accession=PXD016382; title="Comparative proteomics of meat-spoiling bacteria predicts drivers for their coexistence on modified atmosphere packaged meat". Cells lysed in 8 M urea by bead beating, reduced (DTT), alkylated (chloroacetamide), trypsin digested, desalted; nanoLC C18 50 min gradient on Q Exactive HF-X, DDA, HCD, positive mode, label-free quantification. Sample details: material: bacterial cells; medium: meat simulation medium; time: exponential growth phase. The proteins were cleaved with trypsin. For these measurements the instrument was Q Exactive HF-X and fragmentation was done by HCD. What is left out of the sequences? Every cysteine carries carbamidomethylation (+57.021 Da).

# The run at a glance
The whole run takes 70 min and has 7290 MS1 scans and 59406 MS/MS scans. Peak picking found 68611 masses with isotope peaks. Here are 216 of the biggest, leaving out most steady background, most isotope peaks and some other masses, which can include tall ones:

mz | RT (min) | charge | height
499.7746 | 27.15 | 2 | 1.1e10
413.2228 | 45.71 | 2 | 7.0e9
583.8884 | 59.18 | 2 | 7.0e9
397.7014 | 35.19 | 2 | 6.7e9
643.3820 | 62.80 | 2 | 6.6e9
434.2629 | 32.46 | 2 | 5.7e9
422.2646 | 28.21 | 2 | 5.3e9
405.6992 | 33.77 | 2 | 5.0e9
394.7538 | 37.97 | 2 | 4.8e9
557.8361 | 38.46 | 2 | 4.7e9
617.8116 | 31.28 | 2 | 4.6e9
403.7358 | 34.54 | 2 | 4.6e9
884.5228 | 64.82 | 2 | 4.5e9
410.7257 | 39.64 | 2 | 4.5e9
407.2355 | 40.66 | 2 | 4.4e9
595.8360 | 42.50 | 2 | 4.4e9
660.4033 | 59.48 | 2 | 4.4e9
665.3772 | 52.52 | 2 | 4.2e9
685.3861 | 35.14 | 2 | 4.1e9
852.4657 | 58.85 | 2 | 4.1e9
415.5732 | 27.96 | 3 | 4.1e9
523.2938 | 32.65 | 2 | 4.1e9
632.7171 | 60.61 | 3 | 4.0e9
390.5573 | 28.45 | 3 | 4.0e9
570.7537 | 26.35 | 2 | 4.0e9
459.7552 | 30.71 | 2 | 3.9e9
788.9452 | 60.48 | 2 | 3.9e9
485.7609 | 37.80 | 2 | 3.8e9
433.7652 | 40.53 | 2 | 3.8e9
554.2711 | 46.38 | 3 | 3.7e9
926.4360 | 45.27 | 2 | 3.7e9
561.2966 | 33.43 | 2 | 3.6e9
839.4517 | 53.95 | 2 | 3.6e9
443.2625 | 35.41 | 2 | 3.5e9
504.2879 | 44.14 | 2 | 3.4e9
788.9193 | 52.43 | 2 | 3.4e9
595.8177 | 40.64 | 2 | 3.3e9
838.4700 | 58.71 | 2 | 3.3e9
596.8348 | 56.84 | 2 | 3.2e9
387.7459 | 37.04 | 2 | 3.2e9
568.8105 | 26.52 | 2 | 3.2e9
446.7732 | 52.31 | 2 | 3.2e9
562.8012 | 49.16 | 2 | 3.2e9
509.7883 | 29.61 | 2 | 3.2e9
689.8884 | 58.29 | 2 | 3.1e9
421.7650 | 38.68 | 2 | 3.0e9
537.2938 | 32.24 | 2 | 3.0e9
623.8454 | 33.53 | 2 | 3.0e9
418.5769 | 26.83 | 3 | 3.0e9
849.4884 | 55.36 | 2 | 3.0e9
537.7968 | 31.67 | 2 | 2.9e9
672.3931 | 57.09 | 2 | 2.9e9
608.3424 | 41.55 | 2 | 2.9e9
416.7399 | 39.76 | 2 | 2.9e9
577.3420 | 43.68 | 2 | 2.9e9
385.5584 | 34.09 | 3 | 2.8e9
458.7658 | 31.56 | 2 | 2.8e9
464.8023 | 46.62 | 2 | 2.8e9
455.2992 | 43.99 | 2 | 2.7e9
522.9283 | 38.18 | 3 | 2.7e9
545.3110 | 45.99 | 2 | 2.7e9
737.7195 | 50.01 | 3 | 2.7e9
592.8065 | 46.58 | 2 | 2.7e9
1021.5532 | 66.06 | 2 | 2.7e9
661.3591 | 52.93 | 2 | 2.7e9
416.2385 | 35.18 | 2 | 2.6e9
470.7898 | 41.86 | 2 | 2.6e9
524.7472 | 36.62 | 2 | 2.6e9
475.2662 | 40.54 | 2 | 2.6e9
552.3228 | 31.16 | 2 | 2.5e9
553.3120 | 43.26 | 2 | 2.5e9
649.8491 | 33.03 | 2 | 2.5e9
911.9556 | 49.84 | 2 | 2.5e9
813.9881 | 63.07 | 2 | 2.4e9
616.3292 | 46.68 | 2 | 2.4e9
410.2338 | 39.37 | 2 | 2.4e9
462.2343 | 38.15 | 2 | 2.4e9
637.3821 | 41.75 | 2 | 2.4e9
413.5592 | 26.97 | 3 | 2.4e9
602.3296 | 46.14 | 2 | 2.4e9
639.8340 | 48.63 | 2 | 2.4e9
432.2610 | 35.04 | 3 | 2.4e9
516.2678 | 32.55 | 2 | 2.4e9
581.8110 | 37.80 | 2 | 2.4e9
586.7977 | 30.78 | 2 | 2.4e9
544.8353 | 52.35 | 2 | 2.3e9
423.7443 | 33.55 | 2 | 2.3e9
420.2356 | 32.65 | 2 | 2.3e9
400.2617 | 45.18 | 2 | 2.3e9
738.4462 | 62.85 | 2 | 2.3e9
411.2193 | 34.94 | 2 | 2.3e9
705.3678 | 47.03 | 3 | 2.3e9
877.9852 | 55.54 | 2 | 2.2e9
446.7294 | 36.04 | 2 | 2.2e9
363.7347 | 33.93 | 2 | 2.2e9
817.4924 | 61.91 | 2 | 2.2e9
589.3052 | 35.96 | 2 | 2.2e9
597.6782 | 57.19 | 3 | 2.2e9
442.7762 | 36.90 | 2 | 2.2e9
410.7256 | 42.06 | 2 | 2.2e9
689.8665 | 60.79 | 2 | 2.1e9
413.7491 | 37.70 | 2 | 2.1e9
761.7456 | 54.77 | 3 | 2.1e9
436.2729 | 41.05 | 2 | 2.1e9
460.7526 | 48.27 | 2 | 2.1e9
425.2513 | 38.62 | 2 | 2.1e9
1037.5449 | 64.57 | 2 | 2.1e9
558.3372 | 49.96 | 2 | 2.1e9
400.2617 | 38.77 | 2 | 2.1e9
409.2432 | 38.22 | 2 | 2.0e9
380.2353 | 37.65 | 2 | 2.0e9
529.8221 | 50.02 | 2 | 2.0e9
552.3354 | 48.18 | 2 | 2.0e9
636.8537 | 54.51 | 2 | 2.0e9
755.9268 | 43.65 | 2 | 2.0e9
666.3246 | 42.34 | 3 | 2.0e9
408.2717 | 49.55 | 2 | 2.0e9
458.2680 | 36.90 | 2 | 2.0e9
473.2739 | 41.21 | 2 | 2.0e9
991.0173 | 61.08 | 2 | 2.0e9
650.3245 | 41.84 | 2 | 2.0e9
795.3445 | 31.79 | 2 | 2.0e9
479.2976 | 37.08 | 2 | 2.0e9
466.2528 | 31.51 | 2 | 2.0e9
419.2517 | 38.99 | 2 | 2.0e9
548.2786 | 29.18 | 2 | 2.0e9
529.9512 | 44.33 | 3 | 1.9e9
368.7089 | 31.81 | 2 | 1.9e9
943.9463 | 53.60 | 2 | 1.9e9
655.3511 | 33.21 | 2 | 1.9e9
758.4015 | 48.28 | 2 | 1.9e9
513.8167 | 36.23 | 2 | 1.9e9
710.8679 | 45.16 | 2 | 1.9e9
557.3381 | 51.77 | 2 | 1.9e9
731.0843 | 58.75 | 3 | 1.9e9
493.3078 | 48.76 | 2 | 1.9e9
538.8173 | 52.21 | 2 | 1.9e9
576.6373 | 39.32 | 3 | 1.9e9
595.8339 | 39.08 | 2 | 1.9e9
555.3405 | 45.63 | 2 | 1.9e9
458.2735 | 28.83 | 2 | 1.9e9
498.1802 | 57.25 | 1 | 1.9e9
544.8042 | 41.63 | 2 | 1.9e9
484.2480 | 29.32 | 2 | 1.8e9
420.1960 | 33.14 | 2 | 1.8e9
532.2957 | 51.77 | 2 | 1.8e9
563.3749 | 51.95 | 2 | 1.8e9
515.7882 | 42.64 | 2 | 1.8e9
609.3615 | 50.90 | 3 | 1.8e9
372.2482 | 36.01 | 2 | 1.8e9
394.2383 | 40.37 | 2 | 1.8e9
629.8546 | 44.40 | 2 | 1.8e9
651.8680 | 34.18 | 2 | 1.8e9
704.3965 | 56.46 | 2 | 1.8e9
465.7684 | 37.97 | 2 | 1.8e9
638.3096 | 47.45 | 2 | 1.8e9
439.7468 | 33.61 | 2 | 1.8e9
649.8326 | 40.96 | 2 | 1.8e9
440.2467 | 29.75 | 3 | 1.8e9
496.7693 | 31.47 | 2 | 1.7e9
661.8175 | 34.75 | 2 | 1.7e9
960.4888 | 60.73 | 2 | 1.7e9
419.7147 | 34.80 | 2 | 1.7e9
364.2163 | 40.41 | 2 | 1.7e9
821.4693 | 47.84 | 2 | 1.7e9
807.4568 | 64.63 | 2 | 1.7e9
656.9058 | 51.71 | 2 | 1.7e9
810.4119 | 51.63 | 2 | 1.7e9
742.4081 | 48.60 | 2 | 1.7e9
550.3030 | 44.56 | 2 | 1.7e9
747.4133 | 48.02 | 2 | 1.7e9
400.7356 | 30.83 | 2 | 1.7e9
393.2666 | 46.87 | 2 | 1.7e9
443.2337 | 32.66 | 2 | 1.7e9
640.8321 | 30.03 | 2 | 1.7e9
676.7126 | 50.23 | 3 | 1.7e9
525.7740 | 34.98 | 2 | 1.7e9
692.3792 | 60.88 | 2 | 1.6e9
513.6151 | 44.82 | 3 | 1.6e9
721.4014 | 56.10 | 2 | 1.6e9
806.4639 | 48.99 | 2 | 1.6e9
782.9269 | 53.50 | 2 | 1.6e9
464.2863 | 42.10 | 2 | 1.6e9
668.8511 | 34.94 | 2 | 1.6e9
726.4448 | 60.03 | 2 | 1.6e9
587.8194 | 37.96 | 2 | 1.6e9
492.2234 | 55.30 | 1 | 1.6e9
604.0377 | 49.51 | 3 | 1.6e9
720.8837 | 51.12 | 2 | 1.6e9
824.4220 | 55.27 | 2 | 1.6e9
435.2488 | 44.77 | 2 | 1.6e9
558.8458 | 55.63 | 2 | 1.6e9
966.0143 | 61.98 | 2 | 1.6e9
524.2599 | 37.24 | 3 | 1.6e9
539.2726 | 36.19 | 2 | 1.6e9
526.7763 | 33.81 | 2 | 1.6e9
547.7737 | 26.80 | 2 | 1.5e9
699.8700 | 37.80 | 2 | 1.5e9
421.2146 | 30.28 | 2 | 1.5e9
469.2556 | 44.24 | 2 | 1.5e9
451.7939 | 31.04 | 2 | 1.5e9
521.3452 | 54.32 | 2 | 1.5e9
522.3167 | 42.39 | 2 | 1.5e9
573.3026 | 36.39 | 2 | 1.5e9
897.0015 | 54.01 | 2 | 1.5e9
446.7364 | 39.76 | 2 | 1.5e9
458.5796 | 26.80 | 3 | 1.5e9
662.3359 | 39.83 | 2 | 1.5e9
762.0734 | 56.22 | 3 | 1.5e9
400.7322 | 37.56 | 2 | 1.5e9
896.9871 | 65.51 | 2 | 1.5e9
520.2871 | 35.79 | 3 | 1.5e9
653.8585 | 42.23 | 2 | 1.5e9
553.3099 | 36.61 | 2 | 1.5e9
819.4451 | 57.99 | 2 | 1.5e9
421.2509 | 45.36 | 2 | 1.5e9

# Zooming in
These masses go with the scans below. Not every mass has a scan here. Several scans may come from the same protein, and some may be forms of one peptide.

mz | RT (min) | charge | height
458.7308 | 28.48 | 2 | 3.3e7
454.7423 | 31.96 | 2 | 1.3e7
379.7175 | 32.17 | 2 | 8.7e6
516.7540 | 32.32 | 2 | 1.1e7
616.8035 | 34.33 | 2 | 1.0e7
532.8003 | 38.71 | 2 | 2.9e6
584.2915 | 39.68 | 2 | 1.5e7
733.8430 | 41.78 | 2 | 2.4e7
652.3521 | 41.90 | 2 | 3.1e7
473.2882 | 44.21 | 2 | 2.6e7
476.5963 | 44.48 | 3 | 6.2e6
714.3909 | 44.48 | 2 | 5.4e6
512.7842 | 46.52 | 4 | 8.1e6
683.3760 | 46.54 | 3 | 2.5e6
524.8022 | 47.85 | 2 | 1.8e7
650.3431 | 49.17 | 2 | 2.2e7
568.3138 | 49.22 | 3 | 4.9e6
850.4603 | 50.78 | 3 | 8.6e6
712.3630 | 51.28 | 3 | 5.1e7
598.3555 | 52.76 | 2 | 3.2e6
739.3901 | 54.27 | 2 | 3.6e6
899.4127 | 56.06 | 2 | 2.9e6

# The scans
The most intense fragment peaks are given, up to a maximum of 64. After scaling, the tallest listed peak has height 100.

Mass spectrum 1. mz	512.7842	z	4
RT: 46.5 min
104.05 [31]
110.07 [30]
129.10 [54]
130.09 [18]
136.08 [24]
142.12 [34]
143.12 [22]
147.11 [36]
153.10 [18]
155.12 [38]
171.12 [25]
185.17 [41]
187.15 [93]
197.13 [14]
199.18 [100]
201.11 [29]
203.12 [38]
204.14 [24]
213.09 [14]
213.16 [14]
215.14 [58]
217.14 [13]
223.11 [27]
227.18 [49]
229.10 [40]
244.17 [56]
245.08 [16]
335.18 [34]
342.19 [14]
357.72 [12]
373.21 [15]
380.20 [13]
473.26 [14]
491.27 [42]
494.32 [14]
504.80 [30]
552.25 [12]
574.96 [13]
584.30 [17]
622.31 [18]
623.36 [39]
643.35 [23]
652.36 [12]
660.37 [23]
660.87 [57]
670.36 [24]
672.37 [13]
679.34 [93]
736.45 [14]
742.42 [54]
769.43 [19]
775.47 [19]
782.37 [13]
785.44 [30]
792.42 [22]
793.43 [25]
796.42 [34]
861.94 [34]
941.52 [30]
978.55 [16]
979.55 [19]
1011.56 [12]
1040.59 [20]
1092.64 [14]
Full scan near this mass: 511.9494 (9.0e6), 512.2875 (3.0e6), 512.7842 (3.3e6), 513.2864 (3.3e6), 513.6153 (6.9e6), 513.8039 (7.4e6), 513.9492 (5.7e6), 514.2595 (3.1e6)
Candidates:
1. ILVMDEGHLVGVGTHETLK (prob. 0.90)
Peaks accounted for: [(104.05, "imm M"), (110.07, "imm H"), (129.10, "y1-H2O"), (130.09, "y1-NH3"), (147.11, "y1"), (199.18, "a2"), (227.18, "b2"), (574.96, "y16+++"), (796.42, "y15++"), (861.94, "y16++"), (941.52, "y9"), (1040.59, "y10")]
Probable co-eluting peptide: SKQEIGVIGMGVMGK, 3+, precursor 511.95. Ions: y2 204.14, y3 335.18, y5 491.27, y6 622.31, b6 643.35, y7 679.34, b7 742.42, y8 792.42

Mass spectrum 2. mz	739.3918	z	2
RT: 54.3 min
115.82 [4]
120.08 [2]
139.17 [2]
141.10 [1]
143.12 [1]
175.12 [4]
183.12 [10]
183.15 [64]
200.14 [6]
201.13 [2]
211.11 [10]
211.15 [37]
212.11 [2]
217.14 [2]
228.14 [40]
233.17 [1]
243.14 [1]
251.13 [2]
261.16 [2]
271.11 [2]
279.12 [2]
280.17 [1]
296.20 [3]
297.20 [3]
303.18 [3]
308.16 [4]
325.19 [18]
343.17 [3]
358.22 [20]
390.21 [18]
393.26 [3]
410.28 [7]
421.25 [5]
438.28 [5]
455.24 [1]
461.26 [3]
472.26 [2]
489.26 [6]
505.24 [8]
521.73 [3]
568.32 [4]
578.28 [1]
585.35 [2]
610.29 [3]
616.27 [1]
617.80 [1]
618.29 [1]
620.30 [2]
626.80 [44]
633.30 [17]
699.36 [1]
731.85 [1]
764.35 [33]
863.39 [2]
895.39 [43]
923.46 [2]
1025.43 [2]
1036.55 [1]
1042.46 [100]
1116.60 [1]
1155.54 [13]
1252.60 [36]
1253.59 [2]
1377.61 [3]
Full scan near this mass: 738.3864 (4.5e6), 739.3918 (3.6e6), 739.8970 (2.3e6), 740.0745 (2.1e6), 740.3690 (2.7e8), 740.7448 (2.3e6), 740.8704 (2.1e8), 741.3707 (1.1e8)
Candidates:
1. INDVLALEPEIHD (prob. 0.40)
2. other (prob. 0.60)
Peaks accounted for: [(200.14, "a2"), (211.11, "b2-NH3"), (228.14, "b2"), (271.11, "y2"), (343.17, "b3"), (610.29, "y5"), (923.46, "y8"), (1036.55, "y9")]

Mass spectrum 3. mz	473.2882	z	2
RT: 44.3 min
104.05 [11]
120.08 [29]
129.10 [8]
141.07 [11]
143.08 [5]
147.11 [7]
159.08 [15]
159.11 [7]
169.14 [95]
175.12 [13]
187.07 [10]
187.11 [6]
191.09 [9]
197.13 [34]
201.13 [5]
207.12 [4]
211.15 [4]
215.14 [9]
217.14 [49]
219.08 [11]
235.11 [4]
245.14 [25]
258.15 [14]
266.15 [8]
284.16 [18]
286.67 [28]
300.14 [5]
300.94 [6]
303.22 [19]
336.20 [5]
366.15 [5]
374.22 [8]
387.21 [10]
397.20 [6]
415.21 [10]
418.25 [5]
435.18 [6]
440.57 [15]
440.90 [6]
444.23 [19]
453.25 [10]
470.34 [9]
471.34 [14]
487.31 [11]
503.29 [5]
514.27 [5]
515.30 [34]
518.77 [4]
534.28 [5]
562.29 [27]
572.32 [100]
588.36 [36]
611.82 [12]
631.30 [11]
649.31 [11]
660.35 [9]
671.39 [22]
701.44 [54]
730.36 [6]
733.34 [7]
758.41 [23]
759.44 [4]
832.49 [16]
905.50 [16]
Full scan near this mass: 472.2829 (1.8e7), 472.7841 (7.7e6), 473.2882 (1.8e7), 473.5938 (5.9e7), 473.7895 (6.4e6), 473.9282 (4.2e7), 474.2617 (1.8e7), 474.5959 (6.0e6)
Candidates:
1. IMITIAQR (prob. 0.99)
Peaks accounted for: [(104.05, "imm M"), (175.12, "y1"), (217.14, "a2"), (245.14, "b2"), (374.22, "y3"), (487.31, "y4"), (588.36, "y5"), (701.44, "y6"), (832.49, "y7")]
Probable co-eluting peptide: VPVSMFSVGPDRK, 3+, precursor 473.60. Ions: y1 147.11, b2 197.13, y2 303.22, y3 418.25, b5 514.27, y4 515.30, y5 572.32, y6 671.39, y8 905.50

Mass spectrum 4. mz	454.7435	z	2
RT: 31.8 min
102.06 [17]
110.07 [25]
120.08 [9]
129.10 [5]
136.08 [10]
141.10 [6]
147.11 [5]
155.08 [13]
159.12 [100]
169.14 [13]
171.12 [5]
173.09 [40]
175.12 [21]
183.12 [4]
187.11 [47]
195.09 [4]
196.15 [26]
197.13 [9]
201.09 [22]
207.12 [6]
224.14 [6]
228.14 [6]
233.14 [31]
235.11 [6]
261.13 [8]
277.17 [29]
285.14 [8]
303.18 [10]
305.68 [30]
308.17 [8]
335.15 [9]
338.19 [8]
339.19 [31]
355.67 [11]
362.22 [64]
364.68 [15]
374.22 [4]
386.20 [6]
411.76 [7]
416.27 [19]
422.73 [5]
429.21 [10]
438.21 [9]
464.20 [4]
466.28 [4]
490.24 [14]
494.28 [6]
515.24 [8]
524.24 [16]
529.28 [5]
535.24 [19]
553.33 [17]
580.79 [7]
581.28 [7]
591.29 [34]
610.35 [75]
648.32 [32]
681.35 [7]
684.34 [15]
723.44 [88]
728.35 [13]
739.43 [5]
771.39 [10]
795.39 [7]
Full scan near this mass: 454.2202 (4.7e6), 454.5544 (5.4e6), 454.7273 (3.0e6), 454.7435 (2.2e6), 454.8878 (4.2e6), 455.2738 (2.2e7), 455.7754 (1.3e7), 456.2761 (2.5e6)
Candidates:
1. LNFYSHK (prob. 0.85)
2. other (prob. 0.15)
Peaks accounted for: [(110.07, "imm H"), (120.08, "imm F"), (136.08, "imm Y"), (147.11, "y1"), (228.14, "b2"), (681.35, "y5"), (795.39, "y6")]

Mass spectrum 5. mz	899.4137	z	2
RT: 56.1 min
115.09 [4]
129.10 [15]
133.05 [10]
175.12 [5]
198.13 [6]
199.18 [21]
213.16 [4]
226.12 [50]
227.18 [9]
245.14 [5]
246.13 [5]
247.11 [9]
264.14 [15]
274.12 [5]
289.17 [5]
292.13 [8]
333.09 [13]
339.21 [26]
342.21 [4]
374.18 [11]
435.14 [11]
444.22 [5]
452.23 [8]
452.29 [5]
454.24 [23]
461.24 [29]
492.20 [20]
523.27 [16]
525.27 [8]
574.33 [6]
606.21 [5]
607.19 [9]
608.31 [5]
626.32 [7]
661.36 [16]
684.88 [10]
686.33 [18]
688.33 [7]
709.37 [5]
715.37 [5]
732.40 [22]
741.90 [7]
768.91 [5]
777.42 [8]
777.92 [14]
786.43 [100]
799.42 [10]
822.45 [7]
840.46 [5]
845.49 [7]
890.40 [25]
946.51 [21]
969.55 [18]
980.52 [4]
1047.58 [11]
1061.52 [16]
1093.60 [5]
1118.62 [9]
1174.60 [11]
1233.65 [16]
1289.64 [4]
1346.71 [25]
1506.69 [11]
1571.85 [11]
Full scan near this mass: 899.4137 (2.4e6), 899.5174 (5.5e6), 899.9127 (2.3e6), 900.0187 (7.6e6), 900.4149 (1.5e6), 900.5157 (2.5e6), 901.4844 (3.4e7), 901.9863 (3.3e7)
Candidates:
1. QYCGDLDFLYAYNR (prob. 0.99)
Peaks accounted for: [(133.05, "imm C(cam)"), (175.12, "y1"), (264.14, "a2"), (274.12, "b2-H2O"), (289.17, "y2"), (292.13, "b2"), (333.09, "int(CGD)"), (435.14, "b3-NH3"), (452.23, "y3"), (523.27, "y4"), (606.21, "b5-H2O"), (607.19, "b5-NH3"), (686.33, "y5"), (799.42, "y6"), (890.40, "p-H2O++"), (1061.52, "y8"), (1174.60, "y9"), (1289.64, "y10"), (1506.69, "y12")]

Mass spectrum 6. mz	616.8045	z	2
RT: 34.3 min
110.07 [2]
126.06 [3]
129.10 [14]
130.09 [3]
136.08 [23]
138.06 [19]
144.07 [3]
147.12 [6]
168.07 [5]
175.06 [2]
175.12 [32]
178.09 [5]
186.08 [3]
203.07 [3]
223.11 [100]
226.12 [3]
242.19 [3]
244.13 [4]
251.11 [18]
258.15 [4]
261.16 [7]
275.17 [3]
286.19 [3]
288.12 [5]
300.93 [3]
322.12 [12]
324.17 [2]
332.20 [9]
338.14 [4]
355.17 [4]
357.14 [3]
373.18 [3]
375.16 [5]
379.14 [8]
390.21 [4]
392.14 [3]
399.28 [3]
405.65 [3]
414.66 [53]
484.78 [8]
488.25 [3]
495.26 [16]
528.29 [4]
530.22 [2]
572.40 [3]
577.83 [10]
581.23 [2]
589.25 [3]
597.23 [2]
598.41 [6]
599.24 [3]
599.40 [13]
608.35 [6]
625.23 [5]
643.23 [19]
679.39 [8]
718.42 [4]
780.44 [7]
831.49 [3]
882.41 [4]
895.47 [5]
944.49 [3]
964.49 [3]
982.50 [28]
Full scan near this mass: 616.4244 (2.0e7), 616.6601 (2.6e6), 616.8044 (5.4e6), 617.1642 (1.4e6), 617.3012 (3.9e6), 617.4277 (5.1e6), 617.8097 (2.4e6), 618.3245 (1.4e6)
Candidates:
1. SYSDTAIYANK (prob. 0.99)
Peaks accounted for: [(129.10, "y1-H2O"), (130.09, "y1-NH3"), (136.08, "imm Y"), (147.12, "y1"), (203.07, "int(SD)"), (223.11, "a2"), (244.13, "y2-NH3"), (251.11, "b2"), (261.16, "y2"), (288.12, "int(DTA)"), (332.20, "y3"), (338.14, "b3"), (375.16, "int(SDTA)"), (495.26, "y4"), (608.35, "y5"), (679.39, "y6"), (780.44, "y7"), (895.47, "y8"), (964.49, "y9-H2O"), (982.50, "y9")]

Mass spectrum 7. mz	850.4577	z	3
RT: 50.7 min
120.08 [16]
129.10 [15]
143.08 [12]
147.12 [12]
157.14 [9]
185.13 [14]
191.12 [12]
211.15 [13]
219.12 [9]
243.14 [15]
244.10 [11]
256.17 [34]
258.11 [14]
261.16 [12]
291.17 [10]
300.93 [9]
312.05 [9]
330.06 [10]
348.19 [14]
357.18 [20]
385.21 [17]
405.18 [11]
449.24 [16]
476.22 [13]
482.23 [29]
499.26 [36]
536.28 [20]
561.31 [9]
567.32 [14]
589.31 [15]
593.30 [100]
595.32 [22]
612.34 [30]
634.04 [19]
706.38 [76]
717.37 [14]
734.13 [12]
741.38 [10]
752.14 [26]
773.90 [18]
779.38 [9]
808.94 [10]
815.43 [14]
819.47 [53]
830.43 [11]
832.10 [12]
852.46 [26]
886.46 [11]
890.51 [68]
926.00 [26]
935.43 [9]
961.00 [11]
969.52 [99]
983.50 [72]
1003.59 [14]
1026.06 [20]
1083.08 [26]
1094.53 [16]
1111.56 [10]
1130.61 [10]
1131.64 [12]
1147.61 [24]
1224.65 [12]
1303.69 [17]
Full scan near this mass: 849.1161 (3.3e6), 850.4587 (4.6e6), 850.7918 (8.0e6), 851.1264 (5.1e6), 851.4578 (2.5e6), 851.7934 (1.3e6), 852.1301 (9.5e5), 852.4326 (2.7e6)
Candidates:
1. AAIENISFSANKGDQIAIIGSTGSGK (prob. 0.99)
Peaks accounted for: [(120.08, "imm F"), (129.10, "y1-H2O"), (143.08, "b2"), (147.12, "y1"), (157.14, "int(AI-CO)"), (185.13, "int(AI)"), (243.14, "int(IE)"), (244.10, "int(EN)"), (256.17, "b3"), (291.17, "y3"), (348.19, "y4"), (357.18, "int(IEN)"), (385.21, "b4"), (449.24, "y5"), (482.23, "b5-NH3"), (499.26, "b5"), (536.28, "y6"), (593.30, "y7"), (595.32, "b6-NH3"), (612.34, "b6"), (706.38, "y8"), (773.90, "b15++"), (808.94, "y17++"), (819.47, "y9"), (830.43, "b16++"), (852.46, "y18++"), (890.51, "y10"), (926.00, "y19++"), (961.00, "y20-NH3++"), (969.52, "y20++"), (1003.59, "y11"), (1026.06, "y21++"), (1083.08, "y22++"), (1147.61, "y23++"), (1303.69, "b13")]

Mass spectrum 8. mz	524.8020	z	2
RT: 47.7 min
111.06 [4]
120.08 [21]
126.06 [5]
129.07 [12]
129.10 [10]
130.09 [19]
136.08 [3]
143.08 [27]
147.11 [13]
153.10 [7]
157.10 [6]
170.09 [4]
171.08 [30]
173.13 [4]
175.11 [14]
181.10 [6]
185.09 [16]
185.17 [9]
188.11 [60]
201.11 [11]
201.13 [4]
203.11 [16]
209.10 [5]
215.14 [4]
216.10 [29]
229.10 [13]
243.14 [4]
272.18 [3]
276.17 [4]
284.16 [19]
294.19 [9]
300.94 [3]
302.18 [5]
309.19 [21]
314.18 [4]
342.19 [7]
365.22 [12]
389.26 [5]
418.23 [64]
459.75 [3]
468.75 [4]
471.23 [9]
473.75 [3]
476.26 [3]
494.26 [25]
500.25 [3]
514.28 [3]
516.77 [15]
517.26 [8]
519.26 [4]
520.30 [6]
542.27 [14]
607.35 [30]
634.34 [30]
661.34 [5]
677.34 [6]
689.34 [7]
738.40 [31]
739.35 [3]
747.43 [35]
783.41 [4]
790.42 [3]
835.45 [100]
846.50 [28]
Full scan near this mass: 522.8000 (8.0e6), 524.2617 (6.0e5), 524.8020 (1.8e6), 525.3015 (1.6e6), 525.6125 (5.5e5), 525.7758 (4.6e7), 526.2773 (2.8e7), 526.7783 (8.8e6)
Candidates:
1. TTVINMITR (prob. 0.99)
Peaks accounted for: [(175.11, "a2"), (185.09, "b2-H2O"), (203.11, "b2"), (276.17, "y2"), (284.16, "b3-H2O"), (302.18, "b3"), (389.26, "y3"), (520.30, "y4"), (634.34, "y5"), (747.43, "y6"), (846.50, "y7")]
Probable co-eluting peptide: NTPMLEAFK, 2+, precursor 525.78. Ions: y1 147.11, b2 216.10, y2 294.19, y3 365.22, y5 607.35, y6 738.40, y7 835.45

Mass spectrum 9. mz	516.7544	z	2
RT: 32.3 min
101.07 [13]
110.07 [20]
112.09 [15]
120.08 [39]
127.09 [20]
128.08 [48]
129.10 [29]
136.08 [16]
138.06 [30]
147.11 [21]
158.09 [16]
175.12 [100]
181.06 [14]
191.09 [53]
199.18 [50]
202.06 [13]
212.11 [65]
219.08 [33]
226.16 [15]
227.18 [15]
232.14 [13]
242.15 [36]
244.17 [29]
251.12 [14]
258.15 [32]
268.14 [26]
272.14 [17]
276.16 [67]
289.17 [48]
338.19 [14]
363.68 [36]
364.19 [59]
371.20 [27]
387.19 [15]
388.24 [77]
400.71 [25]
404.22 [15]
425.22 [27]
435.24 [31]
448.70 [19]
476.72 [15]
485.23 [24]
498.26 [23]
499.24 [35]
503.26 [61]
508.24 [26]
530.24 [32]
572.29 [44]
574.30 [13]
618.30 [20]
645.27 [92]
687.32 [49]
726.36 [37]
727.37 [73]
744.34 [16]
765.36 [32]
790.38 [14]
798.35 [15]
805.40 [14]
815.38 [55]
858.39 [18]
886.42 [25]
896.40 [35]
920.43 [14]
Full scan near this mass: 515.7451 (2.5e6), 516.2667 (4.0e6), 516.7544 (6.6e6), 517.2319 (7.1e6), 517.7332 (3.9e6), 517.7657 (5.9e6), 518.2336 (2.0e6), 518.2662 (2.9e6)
Candidates:
1. [-17.0265]-QRFDDVNR (prob. 0.99)
Peaks accounted for: [(101.07, "imm Q"), (112.09, "imm R-NH3"), (120.08, "imm F"), (158.09, "y1-NH3"), (175.12, "y1"), (251.12, "b2-NH3"), (268.14, "b2"), (272.14, "y2-NH3"), (289.17, "y2"), (388.24, "y3"), (503.26, "y4"), (508.24, "p-NH3++"), (530.24, "b4"), (618.30, "y5"), (645.27, "b5"), (744.34, "b6"), (765.36, "y6"), (858.39, "b7")]
Probable co-eluting peptide: M[+15.9949]AQDFSYR, 2+, precursor 517.23. Ions: b2 219.08, y2 338.19, y3 425.22, y4 572.29, y5 687.32, y6 815.38, y7 886.42

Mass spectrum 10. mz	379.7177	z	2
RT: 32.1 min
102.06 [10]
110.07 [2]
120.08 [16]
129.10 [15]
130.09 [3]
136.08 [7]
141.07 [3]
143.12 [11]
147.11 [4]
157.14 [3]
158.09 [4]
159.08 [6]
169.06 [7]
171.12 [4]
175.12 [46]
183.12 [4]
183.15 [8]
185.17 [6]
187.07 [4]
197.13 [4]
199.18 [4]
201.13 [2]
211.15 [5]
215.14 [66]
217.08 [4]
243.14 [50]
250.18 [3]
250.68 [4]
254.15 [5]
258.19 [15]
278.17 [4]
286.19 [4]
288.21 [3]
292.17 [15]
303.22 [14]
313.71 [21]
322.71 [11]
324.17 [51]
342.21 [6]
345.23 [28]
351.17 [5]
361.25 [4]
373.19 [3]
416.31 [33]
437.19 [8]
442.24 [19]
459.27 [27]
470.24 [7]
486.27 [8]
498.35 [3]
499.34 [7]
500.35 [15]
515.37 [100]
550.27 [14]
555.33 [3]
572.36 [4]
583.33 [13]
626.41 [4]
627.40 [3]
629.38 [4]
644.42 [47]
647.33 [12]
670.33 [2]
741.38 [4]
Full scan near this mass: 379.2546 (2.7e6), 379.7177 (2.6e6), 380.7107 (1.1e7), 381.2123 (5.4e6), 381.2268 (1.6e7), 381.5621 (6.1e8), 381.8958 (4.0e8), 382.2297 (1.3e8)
Candidates:
1. EGLNGIR (prob. 0.99)
Peaks accounted for: [(102.06, "a1"), (158.09, "y1-NH3"), (159.08, "a2"), (169.06, "b2-H2O"), (175.12, "y1"), (187.07, "b2"), (278.17, "y5-NH3++"), (288.21, "y2"), (345.23, "y3"), (459.27, "y4"), (555.33, "y5-NH3"), (572.36, "y5"), (629.38, "y6")]

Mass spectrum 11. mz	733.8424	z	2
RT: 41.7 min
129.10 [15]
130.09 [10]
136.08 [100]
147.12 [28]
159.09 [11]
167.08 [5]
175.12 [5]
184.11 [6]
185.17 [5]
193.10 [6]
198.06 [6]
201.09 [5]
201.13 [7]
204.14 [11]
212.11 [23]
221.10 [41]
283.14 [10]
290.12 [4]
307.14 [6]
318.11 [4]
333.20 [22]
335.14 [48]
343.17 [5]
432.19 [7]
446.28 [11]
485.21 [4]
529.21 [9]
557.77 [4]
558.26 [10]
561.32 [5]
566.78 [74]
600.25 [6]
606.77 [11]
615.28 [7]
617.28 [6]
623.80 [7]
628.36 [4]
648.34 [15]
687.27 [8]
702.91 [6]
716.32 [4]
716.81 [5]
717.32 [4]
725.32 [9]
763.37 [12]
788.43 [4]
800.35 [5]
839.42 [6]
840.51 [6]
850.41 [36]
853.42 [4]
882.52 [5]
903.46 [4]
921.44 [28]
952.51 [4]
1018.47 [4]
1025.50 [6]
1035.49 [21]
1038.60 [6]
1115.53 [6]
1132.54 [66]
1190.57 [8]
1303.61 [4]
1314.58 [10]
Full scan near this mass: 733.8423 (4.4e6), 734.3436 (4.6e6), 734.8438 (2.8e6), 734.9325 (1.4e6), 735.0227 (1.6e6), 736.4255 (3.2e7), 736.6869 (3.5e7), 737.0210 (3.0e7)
Candidates:
1. YGNPNASDSDLWK (prob. 0.99)
Peaks accounted for: [(129.10, "y1-H2O"), (130.09, "y1-NH3"), (136.08, "imm Y"), (147.12, "y1"), (159.09, "imm W"), (184.11, "int(NP-CO)"), (193.10, "a2"), (212.11, "int(NP)"), (221.10, "b2"), (283.14, "int(PNA)"), (307.14, "a3"), (318.11, "b3-NH3"), (333.20, "y2"), (335.14, "b3"), (432.19, "b4"), (446.28, "y3"), (485.21, "int(PNASD)"), (529.21, "b5-NH3"), (557.77, "y10-H2O++"), (558.26, "y10-NH3++"), (561.32, "y4"), (566.78, "y10++"), (600.25, "b6-NH3"), (615.28, "y11-NH3++"), (617.28, "b6"), (623.80, "y11++"), (648.34, "y5"), (725.32, "p-NH3++"), (763.37, "y6"), (850.41, "y7"), (921.44, "y8"), (1018.47, "y9-NH3"), (1035.49, "y9"), (1115.53, "y10-NH3"), (1132.54, "y10"), (1303.61, "y12")]

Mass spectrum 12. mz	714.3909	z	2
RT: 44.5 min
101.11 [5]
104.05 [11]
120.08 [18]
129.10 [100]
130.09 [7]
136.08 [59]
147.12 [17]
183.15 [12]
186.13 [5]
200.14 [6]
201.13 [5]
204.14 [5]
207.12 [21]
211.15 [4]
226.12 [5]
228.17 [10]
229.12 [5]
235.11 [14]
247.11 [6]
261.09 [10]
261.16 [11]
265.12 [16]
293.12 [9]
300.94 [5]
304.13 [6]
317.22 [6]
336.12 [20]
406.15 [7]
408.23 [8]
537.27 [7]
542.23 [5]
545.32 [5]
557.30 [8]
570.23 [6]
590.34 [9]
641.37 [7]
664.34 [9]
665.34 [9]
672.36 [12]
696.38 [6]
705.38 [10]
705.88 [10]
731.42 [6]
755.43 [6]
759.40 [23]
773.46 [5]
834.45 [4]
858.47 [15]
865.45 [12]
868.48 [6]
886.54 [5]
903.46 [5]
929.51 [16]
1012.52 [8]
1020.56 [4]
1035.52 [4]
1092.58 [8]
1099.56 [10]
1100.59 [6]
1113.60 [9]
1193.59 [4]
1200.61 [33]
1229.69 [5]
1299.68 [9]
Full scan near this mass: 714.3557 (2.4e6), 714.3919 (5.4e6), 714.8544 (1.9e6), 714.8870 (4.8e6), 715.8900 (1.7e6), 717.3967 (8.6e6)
Candidates:
1. KVTSFSLQEFNK (prob. 0.99)
Peaks accounted for: [(101.11, "a1"), (120.08, "imm F"), (129.10, "y1-H2O"), (130.09, "y1-NH3"), (147.12, "y1"), (211.15, "b2-NH3"), (228.17, "b2"), (261.16, "y2"), (408.23, "y3"), (537.27, "y4"), (665.34, "y5"), (705.38, "p-H2O++"), (705.88, "p-H2O++ M+1"), (865.45, "y7"), (1012.52, "y8"), (1099.56, "y9"), (1200.61, "y10"), (1299.68, "y11")]

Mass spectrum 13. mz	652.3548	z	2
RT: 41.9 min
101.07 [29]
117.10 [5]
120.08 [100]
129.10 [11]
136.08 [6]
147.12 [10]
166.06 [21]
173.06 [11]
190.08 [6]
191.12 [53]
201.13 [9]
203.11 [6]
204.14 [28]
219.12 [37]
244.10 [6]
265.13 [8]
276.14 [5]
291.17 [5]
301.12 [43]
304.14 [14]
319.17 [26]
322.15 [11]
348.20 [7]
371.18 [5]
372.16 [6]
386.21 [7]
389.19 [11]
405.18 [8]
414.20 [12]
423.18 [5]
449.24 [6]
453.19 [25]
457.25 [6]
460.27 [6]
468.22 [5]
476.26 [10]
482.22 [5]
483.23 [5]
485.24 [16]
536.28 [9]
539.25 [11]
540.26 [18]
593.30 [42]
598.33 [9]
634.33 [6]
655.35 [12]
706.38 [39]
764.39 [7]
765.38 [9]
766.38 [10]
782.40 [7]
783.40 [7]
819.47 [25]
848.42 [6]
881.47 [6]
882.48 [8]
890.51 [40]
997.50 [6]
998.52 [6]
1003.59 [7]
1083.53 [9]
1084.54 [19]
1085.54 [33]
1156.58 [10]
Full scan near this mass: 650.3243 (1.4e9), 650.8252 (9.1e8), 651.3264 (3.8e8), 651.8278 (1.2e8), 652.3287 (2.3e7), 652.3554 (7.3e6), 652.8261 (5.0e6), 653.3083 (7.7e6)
Relative to scan 7, the neutral mass is about 1245.66 Da lighter. Recurring here: scan 7's y1, y3, y6, y7, y8, y9, y10 and y11.
Candidates:
1. GDQIAIIGSTGSGK (prob. 0.99)
Peaks accounted for: [(101.07, "imm Q"), (129.10, "y1-H2O"), (147.12, "y1"), (173.06, "b2"), (204.14, "y2"), (291.17, "y3"), (301.12, "b3"), (386.21, "a4"), (414.20, "b4"), (457.25, "a5"), (468.22, "b5-NH3"), (485.24, "b5"), (536.28, "y6"), (593.30, "y7"), (598.33, "b6"), (706.38, "y8"), (819.47, "y9"), (890.51, "y10"), (1003.59, "y11")]

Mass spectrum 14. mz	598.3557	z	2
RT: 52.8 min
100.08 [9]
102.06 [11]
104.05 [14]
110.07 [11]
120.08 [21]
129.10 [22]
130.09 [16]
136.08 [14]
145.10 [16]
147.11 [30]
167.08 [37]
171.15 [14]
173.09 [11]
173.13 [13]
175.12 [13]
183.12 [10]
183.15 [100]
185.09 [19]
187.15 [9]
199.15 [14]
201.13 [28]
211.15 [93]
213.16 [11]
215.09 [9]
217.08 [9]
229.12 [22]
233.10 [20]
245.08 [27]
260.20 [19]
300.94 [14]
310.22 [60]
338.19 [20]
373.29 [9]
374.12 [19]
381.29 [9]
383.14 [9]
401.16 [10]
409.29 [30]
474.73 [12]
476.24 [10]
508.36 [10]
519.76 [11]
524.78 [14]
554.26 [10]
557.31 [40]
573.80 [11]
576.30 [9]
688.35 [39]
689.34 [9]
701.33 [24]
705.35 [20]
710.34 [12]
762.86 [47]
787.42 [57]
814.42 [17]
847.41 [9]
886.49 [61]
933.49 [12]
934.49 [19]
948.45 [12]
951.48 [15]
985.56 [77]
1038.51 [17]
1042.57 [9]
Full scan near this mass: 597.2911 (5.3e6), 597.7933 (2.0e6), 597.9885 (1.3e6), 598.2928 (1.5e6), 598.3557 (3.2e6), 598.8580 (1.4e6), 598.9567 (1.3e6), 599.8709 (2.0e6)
Candidates:
1. PIVVVMPEVGR (prob. 0.99)
Peaks accounted for: [(102.06, "imm E"), (104.05, "imm M"), (171.15, "int(VV-CO)"), (175.12, "y1"), (183.15, "a2"), (199.15, "int(VV)"), (201.13, "int(EV-CO)"), (211.15, "b2"), (213.16, "int(IV)"), (229.12, "int(EV)"), (310.22, "b3"), (381.29, "a4"), (409.29, "b4"), (508.36, "b5"), (557.31, "y5"), (688.35, "y6"), (787.42, "y7"), (886.49, "y8"), (985.56, "y9")]

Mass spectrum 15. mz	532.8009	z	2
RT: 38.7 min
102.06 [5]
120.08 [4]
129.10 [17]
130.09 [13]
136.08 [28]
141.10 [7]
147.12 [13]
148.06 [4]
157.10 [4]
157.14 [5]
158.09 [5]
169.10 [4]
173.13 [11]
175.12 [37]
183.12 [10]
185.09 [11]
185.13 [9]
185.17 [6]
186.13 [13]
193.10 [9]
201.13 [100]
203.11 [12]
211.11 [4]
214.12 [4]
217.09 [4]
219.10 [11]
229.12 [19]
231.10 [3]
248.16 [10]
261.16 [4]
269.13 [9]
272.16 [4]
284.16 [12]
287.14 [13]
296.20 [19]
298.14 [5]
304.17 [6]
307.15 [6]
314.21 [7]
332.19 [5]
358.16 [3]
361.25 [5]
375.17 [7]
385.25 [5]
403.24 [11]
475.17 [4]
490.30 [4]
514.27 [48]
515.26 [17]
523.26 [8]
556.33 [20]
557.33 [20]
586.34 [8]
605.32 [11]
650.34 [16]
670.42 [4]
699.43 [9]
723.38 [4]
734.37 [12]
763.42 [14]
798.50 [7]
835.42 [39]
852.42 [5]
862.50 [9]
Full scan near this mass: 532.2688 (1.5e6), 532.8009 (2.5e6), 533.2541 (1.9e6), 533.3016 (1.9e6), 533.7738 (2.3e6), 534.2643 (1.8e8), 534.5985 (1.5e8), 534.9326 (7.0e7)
Against scan 8, this peptide measures about 16.00 Da heavier. The peaks in common include that scan's b2. Moved by the same mass: scan 8's y5 to 650.34, y6 to 763.42, y7 to 862.50.
Candidates:
1. TTVINM[+15.9949]ITR (prob. 0.90)
Peaks accounted for: [(158.09, "y1-NH3"), (185.09, "b2-H2O"), (203.11, "b2"), (284.16, "b3-H2O"), (650.34, "y5"), (763.42, "y6"), (862.50, "y7")]

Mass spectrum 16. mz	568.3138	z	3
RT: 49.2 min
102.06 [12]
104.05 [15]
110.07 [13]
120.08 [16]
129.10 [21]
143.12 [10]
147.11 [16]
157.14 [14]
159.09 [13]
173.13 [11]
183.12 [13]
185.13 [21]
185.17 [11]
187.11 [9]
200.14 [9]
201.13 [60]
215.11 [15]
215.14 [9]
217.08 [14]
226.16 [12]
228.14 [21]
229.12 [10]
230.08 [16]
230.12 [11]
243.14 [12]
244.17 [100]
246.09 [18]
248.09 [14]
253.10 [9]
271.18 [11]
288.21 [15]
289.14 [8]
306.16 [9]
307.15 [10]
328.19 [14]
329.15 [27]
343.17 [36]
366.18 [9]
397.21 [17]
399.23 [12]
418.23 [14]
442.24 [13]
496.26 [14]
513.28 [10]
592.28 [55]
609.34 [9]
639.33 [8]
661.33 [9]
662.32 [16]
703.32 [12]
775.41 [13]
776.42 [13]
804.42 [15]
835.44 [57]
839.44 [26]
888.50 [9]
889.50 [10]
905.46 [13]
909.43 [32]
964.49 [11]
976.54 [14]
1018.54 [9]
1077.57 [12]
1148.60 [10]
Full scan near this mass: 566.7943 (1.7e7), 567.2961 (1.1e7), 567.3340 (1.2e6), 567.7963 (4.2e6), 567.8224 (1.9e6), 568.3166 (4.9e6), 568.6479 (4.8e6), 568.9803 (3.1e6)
Candidates:
1. INDVLALEPEIHDPK (prob. 0.99)
Peaks accounted for: [(102.06, "imm E"), (110.07, "imm H"), (129.10, "y1-H2O"), (147.11, "y1"), (200.14, "a2"), (226.16, "y2-H2O"), (228.14, "b2"), (244.17, "y2"), (328.19, "int(DVL)"), (329.15, "int(NDV)"), (343.17, "b3"), (366.18, "int(IHD)"), (399.23, "int(DVLA)"), (418.23, "y7++"), (442.24, "b4"), (496.26, "y4"), (592.28, "int(PEIHD)"), (609.34, "y5"), (835.44, "y7"), (964.49, "y8"), (1077.57, "y9"), (1148.60, "y10")]

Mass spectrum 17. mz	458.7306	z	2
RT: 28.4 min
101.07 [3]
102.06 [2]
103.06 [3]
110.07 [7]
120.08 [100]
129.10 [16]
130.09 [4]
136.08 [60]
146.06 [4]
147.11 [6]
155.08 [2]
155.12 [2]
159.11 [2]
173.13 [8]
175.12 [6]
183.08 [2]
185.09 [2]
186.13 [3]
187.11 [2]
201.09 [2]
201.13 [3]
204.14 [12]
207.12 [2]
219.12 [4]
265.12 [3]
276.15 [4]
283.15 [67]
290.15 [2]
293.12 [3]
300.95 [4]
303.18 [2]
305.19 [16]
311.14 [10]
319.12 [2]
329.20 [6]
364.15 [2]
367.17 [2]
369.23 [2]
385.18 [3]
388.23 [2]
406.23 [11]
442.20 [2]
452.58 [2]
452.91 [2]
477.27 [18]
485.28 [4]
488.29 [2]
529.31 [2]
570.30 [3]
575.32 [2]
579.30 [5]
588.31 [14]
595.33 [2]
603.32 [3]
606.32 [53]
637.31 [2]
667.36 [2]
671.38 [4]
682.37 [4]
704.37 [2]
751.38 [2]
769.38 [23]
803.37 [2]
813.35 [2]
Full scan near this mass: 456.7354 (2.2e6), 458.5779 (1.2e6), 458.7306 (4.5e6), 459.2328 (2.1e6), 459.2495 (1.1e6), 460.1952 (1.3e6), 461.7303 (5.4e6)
Candidates:
1. FYEATTGK (prob. 0.99)
Peaks accounted for: [(102.06, "imm E"), (120.08, "imm F"), (129.10, "y1-H2O"), (130.09, "y1-NH3"), (136.08, "imm Y"), (147.11, "y1"), (183.08, "int(EA-H2O)"), (186.13, "y2-H2O"), (187.11, "y2-NH3"), (201.09, "int(EA)"), (204.14, "y2"), (265.12, "int(YE-CO)"), (283.15, "a2"), (293.12, "int(YE)"), (305.19, "y3"), (311.14, "b2"), (364.15, "int(YEA)"), (388.23, "y4-H2O"), (406.23, "y4"), (477.27, "y5"), (588.31, "y6-H2O"), (606.32, "y6"), (751.38, "y7-H2O"), (769.38, "y7")]

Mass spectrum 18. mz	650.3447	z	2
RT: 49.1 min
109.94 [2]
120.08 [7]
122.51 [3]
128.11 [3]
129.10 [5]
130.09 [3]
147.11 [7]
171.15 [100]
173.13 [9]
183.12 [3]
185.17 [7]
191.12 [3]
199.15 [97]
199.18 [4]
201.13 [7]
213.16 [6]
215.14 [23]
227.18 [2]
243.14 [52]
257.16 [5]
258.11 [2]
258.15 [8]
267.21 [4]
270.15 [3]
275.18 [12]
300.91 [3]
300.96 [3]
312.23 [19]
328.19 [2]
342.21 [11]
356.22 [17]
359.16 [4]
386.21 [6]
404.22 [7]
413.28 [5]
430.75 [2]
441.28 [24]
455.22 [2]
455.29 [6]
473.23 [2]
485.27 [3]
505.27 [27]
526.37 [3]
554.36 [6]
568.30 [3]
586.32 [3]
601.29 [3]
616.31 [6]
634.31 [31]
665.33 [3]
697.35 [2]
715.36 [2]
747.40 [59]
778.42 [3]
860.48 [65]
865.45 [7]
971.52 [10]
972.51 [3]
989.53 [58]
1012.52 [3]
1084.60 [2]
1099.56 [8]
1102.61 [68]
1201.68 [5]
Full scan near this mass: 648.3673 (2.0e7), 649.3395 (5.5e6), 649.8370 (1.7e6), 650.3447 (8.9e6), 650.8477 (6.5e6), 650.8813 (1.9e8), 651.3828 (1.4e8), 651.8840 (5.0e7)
Against scan 12, this peptide measures about 128.09 Da lighter. The peaks in common include scan 12's y1, y5, y7, y8 and y9.
Candidates:
1. VTSFSLQEFNK (prob. 0.90)
Peaks accounted for: [(120.08, "imm F"), (129.10, "y1-H2O"), (130.09, "y1-NH3"), (147.11, "y1"), (173.13, "a2"), (183.12, "b2-H2O"), (201.13, "b2"), (270.15, "b3-H2O"), (665.33, "y5"), (778.42, "y6"), (865.45, "y7"), (1012.52, "y8"), (1099.56, "y9")]
Probable co-eluting peptide: VVIEIIETEQK, 2+, precursor 650.88. Ions: b2 199.15, y2 275.18, b3 312.23, y3 404.22, b4 441.28, y4 505.27, b5 554.36, y5 634.31, y6 747.40, y7 860.48, y8 989.53, y9 1102.61, y10 1201.68

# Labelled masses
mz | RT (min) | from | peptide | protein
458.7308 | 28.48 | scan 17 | FYEATTGK | ABC transporter ATP-binding protein (A0A1D2LNX3)
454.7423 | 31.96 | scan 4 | LNFYSHK | Esterase (A0A1D2LPE5)
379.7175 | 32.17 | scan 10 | EGLNGIR | ABC transporter ATP-binding protein (A0A1D2LNX3)
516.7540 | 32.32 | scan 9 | [-17.0265]-QRFDDVNR | ABC transporter ATP-binding protein (A0A1D2LNX3)
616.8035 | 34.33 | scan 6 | SYSDTAIYANK | ABC transporter ATP-binding protein (A0A1D2LNX3)
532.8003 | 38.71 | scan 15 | TTVINM[+15.9949]ITR | ABC transporter ATP-binding protein (A0A1D2LNX3)
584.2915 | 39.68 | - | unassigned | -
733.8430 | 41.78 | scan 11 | YGNPNASDSDLWK | ABC transporter ATP-binding protein (A0A1D2LNX3)
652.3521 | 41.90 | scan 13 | GDQIAIIGSTGSGK | ABC transporter ATP-binding protein (A0A1D2LNX3)
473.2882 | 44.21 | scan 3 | IMITIAQR | ABC transporter ATP-binding protein (A0A1D2LNX3)
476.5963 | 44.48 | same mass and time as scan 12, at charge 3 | KVTSFSLQEFNK | ABC transporter ATP-binding protein (A0A1D2LNX3)
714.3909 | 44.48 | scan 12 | KVTSFSLQEFNK | ABC transporter ATP-binding protein (A0A1D2LNX3)
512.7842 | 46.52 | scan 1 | ILVMDEGHLVGVGTHETLK | ABC transporter ATP-binding protein (A0A1D2LNX3)
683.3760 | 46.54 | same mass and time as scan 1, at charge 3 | ILVMDEGHLVGVGTHETLK | ABC transporter ATP-binding protein (A0A1D2LNX3)
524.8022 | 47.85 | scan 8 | TTVINMITR | ABC transporter ATP-binding protein (A0A1D2LNX3)
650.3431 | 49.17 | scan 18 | VTSFSLQEFNK | ABC transporter ATP-binding protein (A0A1D2LNX3)
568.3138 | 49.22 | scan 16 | INDVLALEPEIHDPK | ABC transporter ATP-binding protein (A0A1D2LNX3)
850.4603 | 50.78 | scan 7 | AAIENISFSANKGDQIAIIGSTGSGK | ABC transporter ATP-binding protein (A0A1D2LNX3)
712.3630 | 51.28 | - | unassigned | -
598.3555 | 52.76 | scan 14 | PIVVVMPEVGR | Esterase (A0A1D2LPE5)
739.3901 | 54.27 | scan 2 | INDVLALEPEIHD (only a guess) | ABC transporter ATP-binding protein (A0A1D2LNX3), if the peptide is right
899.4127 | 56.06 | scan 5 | QYCGDLDFLYAYNR | Esterase (A0A1D2LPE5)

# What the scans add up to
- Scans 1, 3, 6, 7, 8, 9, 10, 11, 12, 13, 15, 16, 17 and 18: 13 peptides of ABC transporter ATP-binding protein (CNY62_03795, A0A1D2LNX3). These scans cover residues 95-106, 197-203, 216-234, 306-320, 346-388, 428-440, 519-526 and 536-554 of its 574 residues. Scan 2 may belong here too.
- Scans 4, 5 and 14: 3 peptides of Esterase (CNY62_02910, A0A1D2LPE5). These scans cover residues 6-12, 62-72 and 193-206 of its 247 residues.